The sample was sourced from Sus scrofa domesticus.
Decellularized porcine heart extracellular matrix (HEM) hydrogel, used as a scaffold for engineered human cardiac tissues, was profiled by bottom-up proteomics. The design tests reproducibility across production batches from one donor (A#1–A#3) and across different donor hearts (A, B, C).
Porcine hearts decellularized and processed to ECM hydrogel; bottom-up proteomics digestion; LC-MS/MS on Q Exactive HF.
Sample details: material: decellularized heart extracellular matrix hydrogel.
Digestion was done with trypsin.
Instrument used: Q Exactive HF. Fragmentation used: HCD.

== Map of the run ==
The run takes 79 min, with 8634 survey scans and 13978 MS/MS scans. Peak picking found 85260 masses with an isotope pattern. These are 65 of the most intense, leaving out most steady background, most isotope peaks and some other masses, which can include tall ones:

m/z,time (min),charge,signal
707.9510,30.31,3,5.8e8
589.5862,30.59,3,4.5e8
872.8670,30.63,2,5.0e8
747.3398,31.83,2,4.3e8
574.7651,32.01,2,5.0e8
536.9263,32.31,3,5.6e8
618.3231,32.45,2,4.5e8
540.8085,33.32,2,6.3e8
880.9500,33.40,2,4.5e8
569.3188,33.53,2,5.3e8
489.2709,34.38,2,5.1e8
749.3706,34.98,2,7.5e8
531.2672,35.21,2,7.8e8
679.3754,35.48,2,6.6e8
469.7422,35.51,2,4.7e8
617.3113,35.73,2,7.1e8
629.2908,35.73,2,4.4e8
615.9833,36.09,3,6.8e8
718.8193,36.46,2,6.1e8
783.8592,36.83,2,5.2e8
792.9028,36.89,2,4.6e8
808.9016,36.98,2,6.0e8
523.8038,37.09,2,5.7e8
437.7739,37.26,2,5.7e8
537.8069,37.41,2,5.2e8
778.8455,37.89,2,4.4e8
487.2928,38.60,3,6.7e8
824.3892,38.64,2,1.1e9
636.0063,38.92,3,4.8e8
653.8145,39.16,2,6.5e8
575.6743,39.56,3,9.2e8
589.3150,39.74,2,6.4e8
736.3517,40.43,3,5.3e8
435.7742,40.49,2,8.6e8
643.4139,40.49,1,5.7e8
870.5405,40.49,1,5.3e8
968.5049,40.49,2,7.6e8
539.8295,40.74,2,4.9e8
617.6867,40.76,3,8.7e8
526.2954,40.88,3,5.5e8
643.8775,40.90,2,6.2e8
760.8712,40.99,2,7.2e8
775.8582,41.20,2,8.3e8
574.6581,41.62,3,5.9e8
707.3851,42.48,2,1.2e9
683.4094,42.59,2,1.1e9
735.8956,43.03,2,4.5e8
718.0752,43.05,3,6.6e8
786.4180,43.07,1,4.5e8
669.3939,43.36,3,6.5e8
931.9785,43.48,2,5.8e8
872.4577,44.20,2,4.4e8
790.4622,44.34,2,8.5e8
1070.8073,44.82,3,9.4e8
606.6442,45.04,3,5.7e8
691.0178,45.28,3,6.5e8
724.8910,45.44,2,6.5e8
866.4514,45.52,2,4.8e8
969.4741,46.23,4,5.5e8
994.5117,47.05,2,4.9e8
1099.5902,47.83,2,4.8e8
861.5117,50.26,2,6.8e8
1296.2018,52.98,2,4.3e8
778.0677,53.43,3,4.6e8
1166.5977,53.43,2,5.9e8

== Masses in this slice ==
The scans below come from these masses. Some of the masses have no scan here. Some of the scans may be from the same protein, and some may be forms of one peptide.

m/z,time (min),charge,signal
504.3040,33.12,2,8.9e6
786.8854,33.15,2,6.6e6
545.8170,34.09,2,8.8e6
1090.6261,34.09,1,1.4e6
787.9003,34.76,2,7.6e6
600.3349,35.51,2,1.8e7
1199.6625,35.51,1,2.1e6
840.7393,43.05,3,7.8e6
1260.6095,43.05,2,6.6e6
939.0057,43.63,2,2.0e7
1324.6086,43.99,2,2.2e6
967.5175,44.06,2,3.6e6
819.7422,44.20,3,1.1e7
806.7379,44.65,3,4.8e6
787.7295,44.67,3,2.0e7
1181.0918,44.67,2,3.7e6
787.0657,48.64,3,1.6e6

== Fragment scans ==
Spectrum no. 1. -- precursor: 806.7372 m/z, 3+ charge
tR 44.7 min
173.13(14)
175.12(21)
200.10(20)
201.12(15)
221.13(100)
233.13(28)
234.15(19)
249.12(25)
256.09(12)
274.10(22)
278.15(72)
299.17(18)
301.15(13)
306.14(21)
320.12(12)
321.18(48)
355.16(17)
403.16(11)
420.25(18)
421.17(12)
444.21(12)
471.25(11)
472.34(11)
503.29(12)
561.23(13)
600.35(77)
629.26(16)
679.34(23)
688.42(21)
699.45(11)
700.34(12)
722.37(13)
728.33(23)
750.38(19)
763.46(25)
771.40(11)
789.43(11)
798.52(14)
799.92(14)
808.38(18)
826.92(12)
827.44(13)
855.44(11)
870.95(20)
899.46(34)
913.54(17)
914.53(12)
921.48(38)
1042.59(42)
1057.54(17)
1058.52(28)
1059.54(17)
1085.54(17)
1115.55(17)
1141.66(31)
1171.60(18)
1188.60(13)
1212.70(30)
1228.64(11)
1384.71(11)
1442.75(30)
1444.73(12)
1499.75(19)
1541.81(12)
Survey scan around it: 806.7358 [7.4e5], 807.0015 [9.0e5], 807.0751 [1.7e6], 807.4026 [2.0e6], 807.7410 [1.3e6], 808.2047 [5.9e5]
Matched peaks: y2 (234.15); y3 (321.18); y4 (420.25); y6 (679.34); y7 (808.38); y8 (921.48); y9 (1115.55); y10 (1228.64); y12 (1442.75); y13 (1499.75); y13++ (750.38); y14++ (799.92); y16++ (899.46); y20++ (1085.54); b2 (249.12); b3 (306.14); b4 (421.17); y15-NH3++ (855.44); b4-H2O (403.16); a2 (221.13); a3 (278.15); internal TV-CO (173.13); internal AQ (200.10); internal TV (201.12); internal GDT-H2O (256.09); internal GDT (274.10); internal VAQ (299.17); internal FGD (320.12)
Sequences that fit:
#1 TFGDTVAQVGDVLH(+57.02)LEC(+57.02)VVSSK	70%

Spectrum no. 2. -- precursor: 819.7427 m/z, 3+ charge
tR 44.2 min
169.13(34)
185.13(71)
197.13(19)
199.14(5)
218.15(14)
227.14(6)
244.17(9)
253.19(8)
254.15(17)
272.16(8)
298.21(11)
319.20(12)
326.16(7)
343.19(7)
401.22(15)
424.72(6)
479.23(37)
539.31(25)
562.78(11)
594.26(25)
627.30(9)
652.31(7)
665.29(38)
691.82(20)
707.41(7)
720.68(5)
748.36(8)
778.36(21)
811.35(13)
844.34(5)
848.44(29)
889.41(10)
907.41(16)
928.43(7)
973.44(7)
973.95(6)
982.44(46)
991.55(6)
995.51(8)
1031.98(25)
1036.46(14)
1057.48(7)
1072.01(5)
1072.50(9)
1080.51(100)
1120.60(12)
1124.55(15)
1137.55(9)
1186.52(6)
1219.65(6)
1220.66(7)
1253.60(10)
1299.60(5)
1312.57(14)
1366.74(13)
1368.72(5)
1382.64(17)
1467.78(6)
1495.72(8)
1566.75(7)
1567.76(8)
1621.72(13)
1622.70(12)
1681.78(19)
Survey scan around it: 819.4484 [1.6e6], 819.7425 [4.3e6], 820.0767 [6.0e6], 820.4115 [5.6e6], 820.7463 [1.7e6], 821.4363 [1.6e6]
Matched peaks: y2 (218.15); y3 (319.20); y4 (479.23); y5 (594.26); y6 (665.29); y8 (907.41); y9 (1036.46); y11 (1312.57); y14 (1621.72); y14++ (811.35); y15++ (889.41); y16++ (982.44); y17++ (1031.98); y18++ (1080.51); y18+++ (720.68); b2 (185.13); b3 (298.21); y16-H2O++ (973.44); internal PV-CO (169.13); internal PV (197.13); internal PVWR (539.31)
Sequences that fit:
#1 LALPVWRPPDFEEELADC(+57.02)TAK	99%

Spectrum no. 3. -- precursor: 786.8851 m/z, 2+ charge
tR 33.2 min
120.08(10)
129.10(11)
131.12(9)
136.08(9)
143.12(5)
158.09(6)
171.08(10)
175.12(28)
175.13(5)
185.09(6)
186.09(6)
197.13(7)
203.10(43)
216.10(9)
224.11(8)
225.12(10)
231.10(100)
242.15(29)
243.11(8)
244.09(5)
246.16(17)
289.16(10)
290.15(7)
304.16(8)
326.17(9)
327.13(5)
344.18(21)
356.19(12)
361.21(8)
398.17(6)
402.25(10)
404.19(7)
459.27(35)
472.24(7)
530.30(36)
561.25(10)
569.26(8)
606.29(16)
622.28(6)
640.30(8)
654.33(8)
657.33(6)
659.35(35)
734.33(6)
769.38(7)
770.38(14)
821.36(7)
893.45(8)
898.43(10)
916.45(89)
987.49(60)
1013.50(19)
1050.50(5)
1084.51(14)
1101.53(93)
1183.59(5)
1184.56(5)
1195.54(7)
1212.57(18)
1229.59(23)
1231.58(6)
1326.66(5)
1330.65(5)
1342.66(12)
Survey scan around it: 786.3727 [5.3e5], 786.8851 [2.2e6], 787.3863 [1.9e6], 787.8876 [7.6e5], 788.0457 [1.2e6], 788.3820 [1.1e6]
Matched peaks: y1 (175.12); y2 (246.16); y4 (402.25); y5 (459.27); y6 (530.30); y7 (659.35); y9 (916.45); y10 (987.49); y11 (1101.53); y12 (1229.59); y13 (1342.66); b2 (231.10); b3 (344.18); b4 (472.24); b6 (657.33); y1-NH3 (158.09); y8-NH3 (770.38); y9-H2O (898.43); y11-NH3 (1084.51); y12-NH3 (1212.57); y12-H2O++ (606.29); b3-H2O (326.17); b5-NH3 (569.26); b6-NH3 (640.30); a2 (203.10); internal NA (186.09); internal LQ (242.15); internal QN (243.11); internal LQN (356.19)
Sequences that fit:
#1 TELQNAEQEAGGVAR	99%

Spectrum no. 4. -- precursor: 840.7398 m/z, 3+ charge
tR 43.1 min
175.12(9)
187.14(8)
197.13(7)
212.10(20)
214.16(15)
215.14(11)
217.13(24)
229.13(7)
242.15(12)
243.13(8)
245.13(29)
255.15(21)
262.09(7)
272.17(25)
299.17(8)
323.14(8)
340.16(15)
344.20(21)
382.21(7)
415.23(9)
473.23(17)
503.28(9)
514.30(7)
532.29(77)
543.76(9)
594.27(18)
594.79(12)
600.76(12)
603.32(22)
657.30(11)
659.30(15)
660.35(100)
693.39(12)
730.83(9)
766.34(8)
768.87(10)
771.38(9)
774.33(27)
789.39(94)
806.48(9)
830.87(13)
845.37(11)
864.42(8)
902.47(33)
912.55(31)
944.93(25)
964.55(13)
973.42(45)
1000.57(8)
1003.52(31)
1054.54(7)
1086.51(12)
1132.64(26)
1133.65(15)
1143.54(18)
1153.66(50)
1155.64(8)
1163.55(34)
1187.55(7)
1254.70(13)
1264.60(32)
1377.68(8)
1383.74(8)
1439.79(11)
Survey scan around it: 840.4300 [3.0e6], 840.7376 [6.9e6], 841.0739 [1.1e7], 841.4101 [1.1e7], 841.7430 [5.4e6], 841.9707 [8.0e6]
Matched peaks: y1 (175.12); y2 (272.17); y4 (532.29); y5 (603.32); y6 (660.35); y7 (789.39); y8 (902.47); y9 (1003.52); y10 (1163.55); y11 (1264.60); y12 (1377.68); b4 (415.23); b5 (514.30); b11 (1143.54); y2-NH3 (255.15); y7-H2O (771.38); internal IT-CO (187.14); internal VP (197.13); internal QI-CO (214.16); internal IT (215.14); internal PF-CO (217.13); internal QI (242.15); internal IE (243.13); internal PF (245.13); internal TC(+57.02) (262.09); internal VPF (344.20); internal PFVEGE (659.30)
Sequences that fit:
#1 AVPFVEGEDAQITC(+57.02)TIEGAPYPR	99%

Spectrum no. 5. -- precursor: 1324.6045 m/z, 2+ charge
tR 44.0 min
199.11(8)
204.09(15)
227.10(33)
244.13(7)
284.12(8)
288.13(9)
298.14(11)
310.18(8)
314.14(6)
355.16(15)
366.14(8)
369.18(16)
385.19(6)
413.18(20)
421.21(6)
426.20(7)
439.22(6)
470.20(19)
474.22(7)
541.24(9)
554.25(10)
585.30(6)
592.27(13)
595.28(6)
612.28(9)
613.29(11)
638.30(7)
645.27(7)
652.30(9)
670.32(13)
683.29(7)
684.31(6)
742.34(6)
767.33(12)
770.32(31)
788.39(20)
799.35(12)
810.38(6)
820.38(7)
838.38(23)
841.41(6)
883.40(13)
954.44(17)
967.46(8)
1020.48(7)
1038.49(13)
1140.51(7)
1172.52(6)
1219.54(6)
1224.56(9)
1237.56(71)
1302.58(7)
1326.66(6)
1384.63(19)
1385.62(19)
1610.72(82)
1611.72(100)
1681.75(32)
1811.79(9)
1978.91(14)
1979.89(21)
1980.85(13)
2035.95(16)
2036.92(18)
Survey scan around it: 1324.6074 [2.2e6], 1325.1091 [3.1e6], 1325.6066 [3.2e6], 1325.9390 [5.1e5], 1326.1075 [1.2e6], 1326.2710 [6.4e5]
Matched peaks: y2 (310.18); y3 (439.22); y4 (554.25); y5 (683.29); y6 (770.32); y7 (883.40); y8 (954.44); y10 (1140.51); y11 (1237.56); y12 (1384.63); y14 (1610.72); y15 (1681.75); y18 (1978.91); y19 (2035.95); y22++ (1224.56); b5 (613.29); b6 (670.32); b9 (967.46); b10 (1038.49); y3-H2O (421.21); y11-H2O (1219.54); y12-NH3++ (684.31); b5-H2O (595.28); b10-H2O (1020.48); a5 (585.30); internal PE-CO (199.11); internal PE (227.10); internal PGE (284.12); internal PAE (298.14); internal SPE (314.14); internal GPAE (355.16); internal PAEA (369.18); internal PEW (413.18); internal PEWG (470.20); internal PEWGPA (638.30); y12 iso1 (1385.62); y14 iso1 (1611.72)
Sequences that fit:
#1 LSPEWGPAEAPEFPGEALSEDEYK	99%

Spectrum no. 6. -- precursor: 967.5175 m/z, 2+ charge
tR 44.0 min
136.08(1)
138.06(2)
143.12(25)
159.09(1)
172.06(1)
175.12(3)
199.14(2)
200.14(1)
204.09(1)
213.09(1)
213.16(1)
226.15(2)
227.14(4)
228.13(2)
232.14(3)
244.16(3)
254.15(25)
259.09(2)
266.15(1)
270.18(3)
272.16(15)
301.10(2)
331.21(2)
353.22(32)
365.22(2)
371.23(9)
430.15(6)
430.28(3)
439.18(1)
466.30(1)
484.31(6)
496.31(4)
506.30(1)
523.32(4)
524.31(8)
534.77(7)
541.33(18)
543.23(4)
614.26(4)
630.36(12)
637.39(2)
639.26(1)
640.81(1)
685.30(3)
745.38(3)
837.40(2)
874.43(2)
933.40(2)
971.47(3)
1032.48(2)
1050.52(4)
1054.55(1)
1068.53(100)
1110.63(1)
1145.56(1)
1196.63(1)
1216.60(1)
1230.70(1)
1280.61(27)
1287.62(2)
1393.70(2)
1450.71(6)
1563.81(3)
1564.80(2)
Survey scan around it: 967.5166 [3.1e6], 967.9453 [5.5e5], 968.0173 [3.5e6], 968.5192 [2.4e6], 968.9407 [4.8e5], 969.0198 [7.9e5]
Matched peaks: y1 (175.12); y2 (232.14); y3 (331.21); y4 (430.28); y6 (630.36); y7 (745.38); y8 (874.43); y9 (971.47); y10 (1068.53); y10++ (534.77); y12 (1280.61); y12++ (640.81); y13 (1393.70); y14 (1450.71); y15 (1563.81); b2 (272.16); b3 (371.23); b4 (484.31); b5 (541.33); y10-H2O (1050.52); b2-H2O (254.15); b3-H2O (353.22); b4-H2O (466.30); b5-H2O (523.32); a1 (143.12); a2 (244.16); internal VV (199.14); internal PD (213.09); internal VL (213.16); internal VLG (270.18); internal DPPE (439.18); internal PPEDAE (639.26)
Sequences that fit:
#1 (+57.02)-LTVLGLPDPPEDAEVVGR	55%

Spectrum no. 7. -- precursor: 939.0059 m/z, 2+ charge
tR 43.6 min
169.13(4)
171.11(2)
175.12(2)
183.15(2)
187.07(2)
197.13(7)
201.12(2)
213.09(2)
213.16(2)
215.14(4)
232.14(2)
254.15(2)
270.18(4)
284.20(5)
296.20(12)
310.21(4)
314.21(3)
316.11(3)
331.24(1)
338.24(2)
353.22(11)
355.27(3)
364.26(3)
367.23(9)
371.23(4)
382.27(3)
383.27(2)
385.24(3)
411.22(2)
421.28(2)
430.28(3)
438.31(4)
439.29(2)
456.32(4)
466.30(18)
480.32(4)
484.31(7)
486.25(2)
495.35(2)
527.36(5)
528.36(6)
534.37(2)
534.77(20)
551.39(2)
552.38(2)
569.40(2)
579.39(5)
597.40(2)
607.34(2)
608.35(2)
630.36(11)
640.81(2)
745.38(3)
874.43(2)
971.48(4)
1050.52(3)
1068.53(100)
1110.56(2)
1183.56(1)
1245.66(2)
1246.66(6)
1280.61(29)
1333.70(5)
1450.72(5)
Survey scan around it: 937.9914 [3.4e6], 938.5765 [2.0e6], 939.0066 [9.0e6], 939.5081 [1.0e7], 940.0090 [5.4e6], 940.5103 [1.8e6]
Matched peaks: y1 (175.12); y2 (232.14); y4 (430.28); y6 (630.36); y7 (745.38); y8 (874.43); y9 (971.48); y9++ (486.25); y10 (1068.53); y10++ (534.77); y11 (1183.56); y12 (1280.61); y12++ (640.81); y14 (1450.72); b2 (215.14); b3 (314.21); b5 (484.31); b6 (597.40); y10-H2O (1050.52); b2-H2O (197.13); b3-H2O (296.20); b5-H2O (466.30); b6-H2O (579.39); a5 (456.32); a6 (569.40); internal LG (171.11); internal DA (187.07); internal TV (201.12); internal PD (213.09); internal VL (213.16); internal VLG (270.18); internal LGL (284.20); internal EDA (316.11); internal TVLG (371.23); internal VLGL (383.27)
Sequences that fit:
#1 LTVLGLPDPPEDAEVVGR	99%

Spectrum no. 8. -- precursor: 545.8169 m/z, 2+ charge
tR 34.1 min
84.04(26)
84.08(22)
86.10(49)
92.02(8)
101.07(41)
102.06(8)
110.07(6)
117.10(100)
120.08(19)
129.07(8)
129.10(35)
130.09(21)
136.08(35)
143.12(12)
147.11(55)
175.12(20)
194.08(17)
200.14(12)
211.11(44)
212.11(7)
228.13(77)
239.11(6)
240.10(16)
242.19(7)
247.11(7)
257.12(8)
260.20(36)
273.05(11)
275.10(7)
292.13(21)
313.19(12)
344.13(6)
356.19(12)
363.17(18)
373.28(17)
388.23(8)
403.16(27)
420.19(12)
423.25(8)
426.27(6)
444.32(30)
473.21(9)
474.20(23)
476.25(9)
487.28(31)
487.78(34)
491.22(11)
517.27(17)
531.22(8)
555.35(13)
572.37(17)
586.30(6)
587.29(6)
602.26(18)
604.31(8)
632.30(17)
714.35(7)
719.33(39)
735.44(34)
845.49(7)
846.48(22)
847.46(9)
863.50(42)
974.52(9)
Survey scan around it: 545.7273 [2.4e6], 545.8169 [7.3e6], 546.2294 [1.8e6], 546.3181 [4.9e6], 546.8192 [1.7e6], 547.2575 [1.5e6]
Matched peaks: y1 (147.11); y2 (260.20); y3 (373.28); y4 (444.32); y5 (572.37); y6 (735.44); y7 (863.50); b2 (228.13); b3 (356.19); y1-H2O (129.10); y1-NH3 (130.09); y2-H2O (242.19); y5-NH3 (555.35); y7-NH3 (846.48); b2-NH3 (211.11); a2 (200.14); internal QQ (257.12); internal QY (292.13); internal QAL (313.19); internal YQA (363.17); internal QQY (420.19); internal QALL (426.27); internal YQAL (476.25); internal QYQA (491.22); imm. Q-NH3 (84.04); imm. K-NH3 (84.08); imm. L/I (86.10); imm. Q (101.07); imm. Y (136.08)
Sequences that fit:
#1 VQQYQALLK	99%

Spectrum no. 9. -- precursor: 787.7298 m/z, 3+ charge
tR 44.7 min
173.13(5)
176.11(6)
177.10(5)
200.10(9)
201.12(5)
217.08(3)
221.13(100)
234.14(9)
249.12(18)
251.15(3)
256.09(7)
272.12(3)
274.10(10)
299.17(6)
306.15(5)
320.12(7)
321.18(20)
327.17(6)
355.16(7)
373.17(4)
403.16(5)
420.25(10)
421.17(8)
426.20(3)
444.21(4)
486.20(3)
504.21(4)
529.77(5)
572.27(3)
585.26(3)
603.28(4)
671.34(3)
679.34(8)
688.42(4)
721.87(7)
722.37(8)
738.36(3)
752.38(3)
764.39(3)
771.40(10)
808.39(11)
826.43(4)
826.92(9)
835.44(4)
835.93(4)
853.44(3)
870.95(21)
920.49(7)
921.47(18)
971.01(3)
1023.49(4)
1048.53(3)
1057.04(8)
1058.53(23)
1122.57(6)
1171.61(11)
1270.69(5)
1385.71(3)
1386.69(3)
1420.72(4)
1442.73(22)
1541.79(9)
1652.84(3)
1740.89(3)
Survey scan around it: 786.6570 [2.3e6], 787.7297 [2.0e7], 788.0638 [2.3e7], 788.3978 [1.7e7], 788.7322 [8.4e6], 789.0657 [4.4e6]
Matched peaks: y2 (234.14); y3 (321.18); y4 (420.25); y6 (679.34); y7 (808.39); y8 (921.47); y9 (1058.53); y9++ (529.77); y10 (1171.61); y11 (1270.69); y12 (1385.71); y13 (1442.73); y13++ (721.87); y14 (1541.79); y14++ (771.40); y15++ (835.44); y16 (1740.89); y16++ (870.95); y17++ (920.49); y18++ (971.01); y20++ (1057.04); b2 (249.12); b3 (306.15); b4 (421.17); y15-NH3 (1652.84); y15-H2O++ (826.43); y15-NH3++ (826.92); b4-H2O (403.16); b5-H2O (504.21); b6-H2O (603.28); a2 (221.13); internal TV-CO (173.13); internal AQ (200.10); internal TV (201.12); internal DT (217.08); internal LH (251.15); internal GDT-H2O (256.09); internal VGD (272.12); internal GDT (274.10); internal VAQ (299.17); internal FGD (320.12); internal GDTV (373.17); y13++ iso1 (722.37); y15++ iso1 (835.93)
Sequences that fit:
#1 TFGDTVAQVGDVLHLEC(+57.02)VVSSK	99%

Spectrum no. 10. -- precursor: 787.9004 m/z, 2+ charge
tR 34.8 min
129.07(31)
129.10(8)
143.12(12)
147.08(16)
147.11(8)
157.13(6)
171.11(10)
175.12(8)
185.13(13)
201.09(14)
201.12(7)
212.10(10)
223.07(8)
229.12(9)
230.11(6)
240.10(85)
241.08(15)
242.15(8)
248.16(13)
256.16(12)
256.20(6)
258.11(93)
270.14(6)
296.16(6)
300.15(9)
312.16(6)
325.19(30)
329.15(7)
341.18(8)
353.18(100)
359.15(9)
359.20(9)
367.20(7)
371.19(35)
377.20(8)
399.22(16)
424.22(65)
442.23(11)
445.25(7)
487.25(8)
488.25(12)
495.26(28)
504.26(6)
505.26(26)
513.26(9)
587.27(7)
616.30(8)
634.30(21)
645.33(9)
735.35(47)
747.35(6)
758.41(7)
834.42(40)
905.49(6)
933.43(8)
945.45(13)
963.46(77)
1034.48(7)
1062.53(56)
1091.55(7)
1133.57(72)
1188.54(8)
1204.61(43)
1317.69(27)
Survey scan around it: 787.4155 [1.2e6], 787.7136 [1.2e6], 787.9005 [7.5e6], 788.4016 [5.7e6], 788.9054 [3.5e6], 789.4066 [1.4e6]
Matched peaks: y1 (147.11); y2 (248.16); y3 (377.20); y4 (505.26); y5 (634.30); y6 (735.35); y7 (834.42); y8 (963.46); y9 (1062.53); y10 (1133.57); y11 (1204.61); y12 (1317.69); b2 (258.11); b3 (371.19); b4 (442.23); y1-H2O (129.10); y3-H2O (359.20); y4-H2O (487.25); y5-H2O (616.30); y8-H2O (945.45); b2-H2O (240.10); b2-NH3 (241.08); b3-H2O (353.18); b4-H2O (424.22); b5-H2O (495.26); a2 (230.11); internal AV-CO (143.12); internal LA-CO (157.13); internal AV (171.11); internal LA (185.13); internal VT (201.12); internal VE (229.12); internal QL (242.15); internal LAA (256.16); internal AVE (300.15); internal TEQ (359.15); internal AVEV (399.22)
Sequences that fit:
#1 EQLAAVEVTEQETK	99%

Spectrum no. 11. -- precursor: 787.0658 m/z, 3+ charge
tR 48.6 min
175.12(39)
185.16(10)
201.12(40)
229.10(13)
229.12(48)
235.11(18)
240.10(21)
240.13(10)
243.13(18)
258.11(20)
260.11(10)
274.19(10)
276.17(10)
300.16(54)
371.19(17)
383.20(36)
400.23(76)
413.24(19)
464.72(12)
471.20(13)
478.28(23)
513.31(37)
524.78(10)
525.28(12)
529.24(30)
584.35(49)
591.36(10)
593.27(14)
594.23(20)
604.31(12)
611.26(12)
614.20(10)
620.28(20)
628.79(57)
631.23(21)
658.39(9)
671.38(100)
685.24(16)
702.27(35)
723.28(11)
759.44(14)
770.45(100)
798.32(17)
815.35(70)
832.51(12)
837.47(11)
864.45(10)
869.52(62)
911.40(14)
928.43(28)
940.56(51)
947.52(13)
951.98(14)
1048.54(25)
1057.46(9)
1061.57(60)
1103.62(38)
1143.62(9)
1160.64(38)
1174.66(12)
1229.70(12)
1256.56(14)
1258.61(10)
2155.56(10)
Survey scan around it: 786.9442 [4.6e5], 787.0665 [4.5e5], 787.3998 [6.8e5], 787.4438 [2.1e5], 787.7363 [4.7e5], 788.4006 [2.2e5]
Matched peaks: -
Sequences that fit: unknown

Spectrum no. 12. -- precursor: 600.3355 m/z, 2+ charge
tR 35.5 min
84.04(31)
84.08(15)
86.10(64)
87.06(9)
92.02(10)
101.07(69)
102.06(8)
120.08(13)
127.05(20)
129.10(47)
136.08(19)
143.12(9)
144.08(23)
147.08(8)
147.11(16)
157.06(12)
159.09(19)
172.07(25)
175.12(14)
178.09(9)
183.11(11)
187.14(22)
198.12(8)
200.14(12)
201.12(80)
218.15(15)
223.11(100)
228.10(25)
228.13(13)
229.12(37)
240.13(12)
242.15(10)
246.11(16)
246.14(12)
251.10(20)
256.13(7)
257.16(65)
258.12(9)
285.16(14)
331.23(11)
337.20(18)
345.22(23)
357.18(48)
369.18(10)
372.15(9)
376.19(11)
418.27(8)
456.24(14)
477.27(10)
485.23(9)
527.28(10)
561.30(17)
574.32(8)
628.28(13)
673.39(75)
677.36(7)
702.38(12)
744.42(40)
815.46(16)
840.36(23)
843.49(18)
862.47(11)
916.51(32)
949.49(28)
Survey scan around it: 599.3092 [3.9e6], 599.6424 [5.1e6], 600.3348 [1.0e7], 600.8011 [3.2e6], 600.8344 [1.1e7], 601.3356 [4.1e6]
Matched peaks: y1 (147.11); y2 (218.15); y3 (331.23); y4 (418.27); y7 (673.39); y7++ (337.20); y8 (744.42); y9 (843.49); b2 (229.12); b3 (357.18); b4 (456.24); b5 (527.28); y1-H2O (129.10); y2-H2O (200.14); y10-H2O++ (477.27); a2 (201.12); internal GTS-H2O (228.10); internal GTS (246.11); internal PGT (256.13); imm. Q-NH3 (84.04); imm. K-NH3 (84.08); imm. L/I (86.10); imm. Q (101.07)
Sequences that fit:
#1 DLQVAPGTSLAK	99%

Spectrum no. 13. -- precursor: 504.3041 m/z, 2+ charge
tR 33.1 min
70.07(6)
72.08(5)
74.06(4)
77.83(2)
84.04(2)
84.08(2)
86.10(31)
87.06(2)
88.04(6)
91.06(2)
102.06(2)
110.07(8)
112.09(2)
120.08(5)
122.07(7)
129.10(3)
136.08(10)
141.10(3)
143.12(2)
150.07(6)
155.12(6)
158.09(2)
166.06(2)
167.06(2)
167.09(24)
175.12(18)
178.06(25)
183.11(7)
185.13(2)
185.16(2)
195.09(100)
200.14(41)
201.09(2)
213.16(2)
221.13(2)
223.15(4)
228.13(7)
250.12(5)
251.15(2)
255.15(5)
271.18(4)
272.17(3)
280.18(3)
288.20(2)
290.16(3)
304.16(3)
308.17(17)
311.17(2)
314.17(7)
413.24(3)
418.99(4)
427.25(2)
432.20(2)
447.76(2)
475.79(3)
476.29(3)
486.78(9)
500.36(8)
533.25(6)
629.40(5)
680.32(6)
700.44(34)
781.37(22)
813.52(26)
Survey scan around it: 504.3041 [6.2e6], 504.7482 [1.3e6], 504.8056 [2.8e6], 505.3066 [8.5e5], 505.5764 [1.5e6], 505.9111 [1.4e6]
Matched peaks: y1 (175.12); y2 (288.20); y4 (500.36); y5 (629.40); y6 (700.44); y7 (813.52); y8++ (475.79); b2 (195.09); b3 (308.17); b6++ (311.17); y1-NH3 (158.09); y2-NH3 (271.18); b3-H2O (290.16); a2 (167.09); a3 (280.18); internal IA (185.13); internal LV-CO (185.16); internal AE (201.09); internal LV (213.16); internal HI-CO (223.15); internal HI (251.15); internal IAE (314.17); internal AELV (413.24); internal IAEL (427.25); imm. V (72.08); imm. E-H2O (84.04); imm. L/I (86.10); imm. E (102.06); imm. H (110.07); imm. R-NH3 (112.09); y8++ iso1 (476.29)
Sequences that fit:
#1 GHIAELVLR	99%

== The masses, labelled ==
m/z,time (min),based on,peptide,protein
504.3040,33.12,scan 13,GHIAELVLR,non-specific serine/threonine protein kinase (A0A8D1NFF7)
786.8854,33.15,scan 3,TELQNAEQEAGGVAR,non-specific serine/threonine protein kinase (A0A8D1NFF7)
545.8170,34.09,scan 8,VQQYQALLK,non-specific serine/threonine protein kinase (A0A8D1NFF7)
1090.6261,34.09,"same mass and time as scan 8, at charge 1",VQQYQALLK,non-specific serine/threonine protein kinase (A0A8D1NFF7)
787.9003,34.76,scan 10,EQLAAVEVTEQETK,non-specific serine/threonine protein kinase (A0A8D1NFF7)
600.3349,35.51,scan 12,DLQVAPGTSLAK,non-specific serine/threonine protein kinase (A0A8D1NFF7)
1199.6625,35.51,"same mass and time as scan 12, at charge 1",DLQVAPGTSLAK,non-specific serine/threonine protein kinase (A0A8D1NFF7)
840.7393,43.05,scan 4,AVPFVEGEDAQITC(+57.02)TIEGAPYPR,non-specific serine/threonine protein kinase (A0A8D1NFF7)
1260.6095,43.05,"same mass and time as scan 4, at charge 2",AVPFVEGEDAQITC(+57.02)TIEGAPYPR,non-specific serine/threonine protein kinase (A0A8D1NFF7)
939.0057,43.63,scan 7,LTVLGLPDPPEDAEVVGR,non-specific serine/threonine protein kinase (A0A8D1NFF7)
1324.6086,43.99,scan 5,LSPEWGPAEAPEFPGEALSEDEYK,non-specific serine/threonine protein kinase (A0A8D1NFF7)
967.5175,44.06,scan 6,(+57.02)-LTVLGLPDPPEDAEVVGR (uncertain),"non-specific serine/threonine protein kinase (A0A8D1NFF7), if the peptide is right"
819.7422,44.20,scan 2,LALPVWRPPDFEEELADC(+57.02)TAK,non-specific serine/threonine protein kinase (A0A8D1NFF7)
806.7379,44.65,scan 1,TFGDTVAQVGDVLH(+57.02)LEC(+57.02)VVSSK (uncertain),"non-specific serine/threonine protein kinase (A0A8D1NFF7), if the peptide is right"
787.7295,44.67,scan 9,TFGDTVAQVGDVLHLEC(+57.02)VVSSK,non-specific serine/threonine protein kinase (A0A8D1NFF7)
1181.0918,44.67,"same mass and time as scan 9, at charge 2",TFGDTVAQVGDVLHLEC(+57.02)VVSSK,non-specific serine/threonine protein kinase (A0A8D1NFF7)
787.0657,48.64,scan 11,unknown,-

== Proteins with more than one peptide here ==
- Scans 2, 3, 4, 5, 7, 8, 9, 10, 12 and 13: 10 peptides of non-specific serine/threonine protein kinase (A0A8D1NFF7). These scans cover residues 4508-4516, 4643-4657, 5093-5110, 5474-5495, 5840-5851, 6223-6246, 6391-6399, 6553-6573, 6663-6685 and 6760-6773 of its 7155 residues. Scans 1 and 6 may belong here too.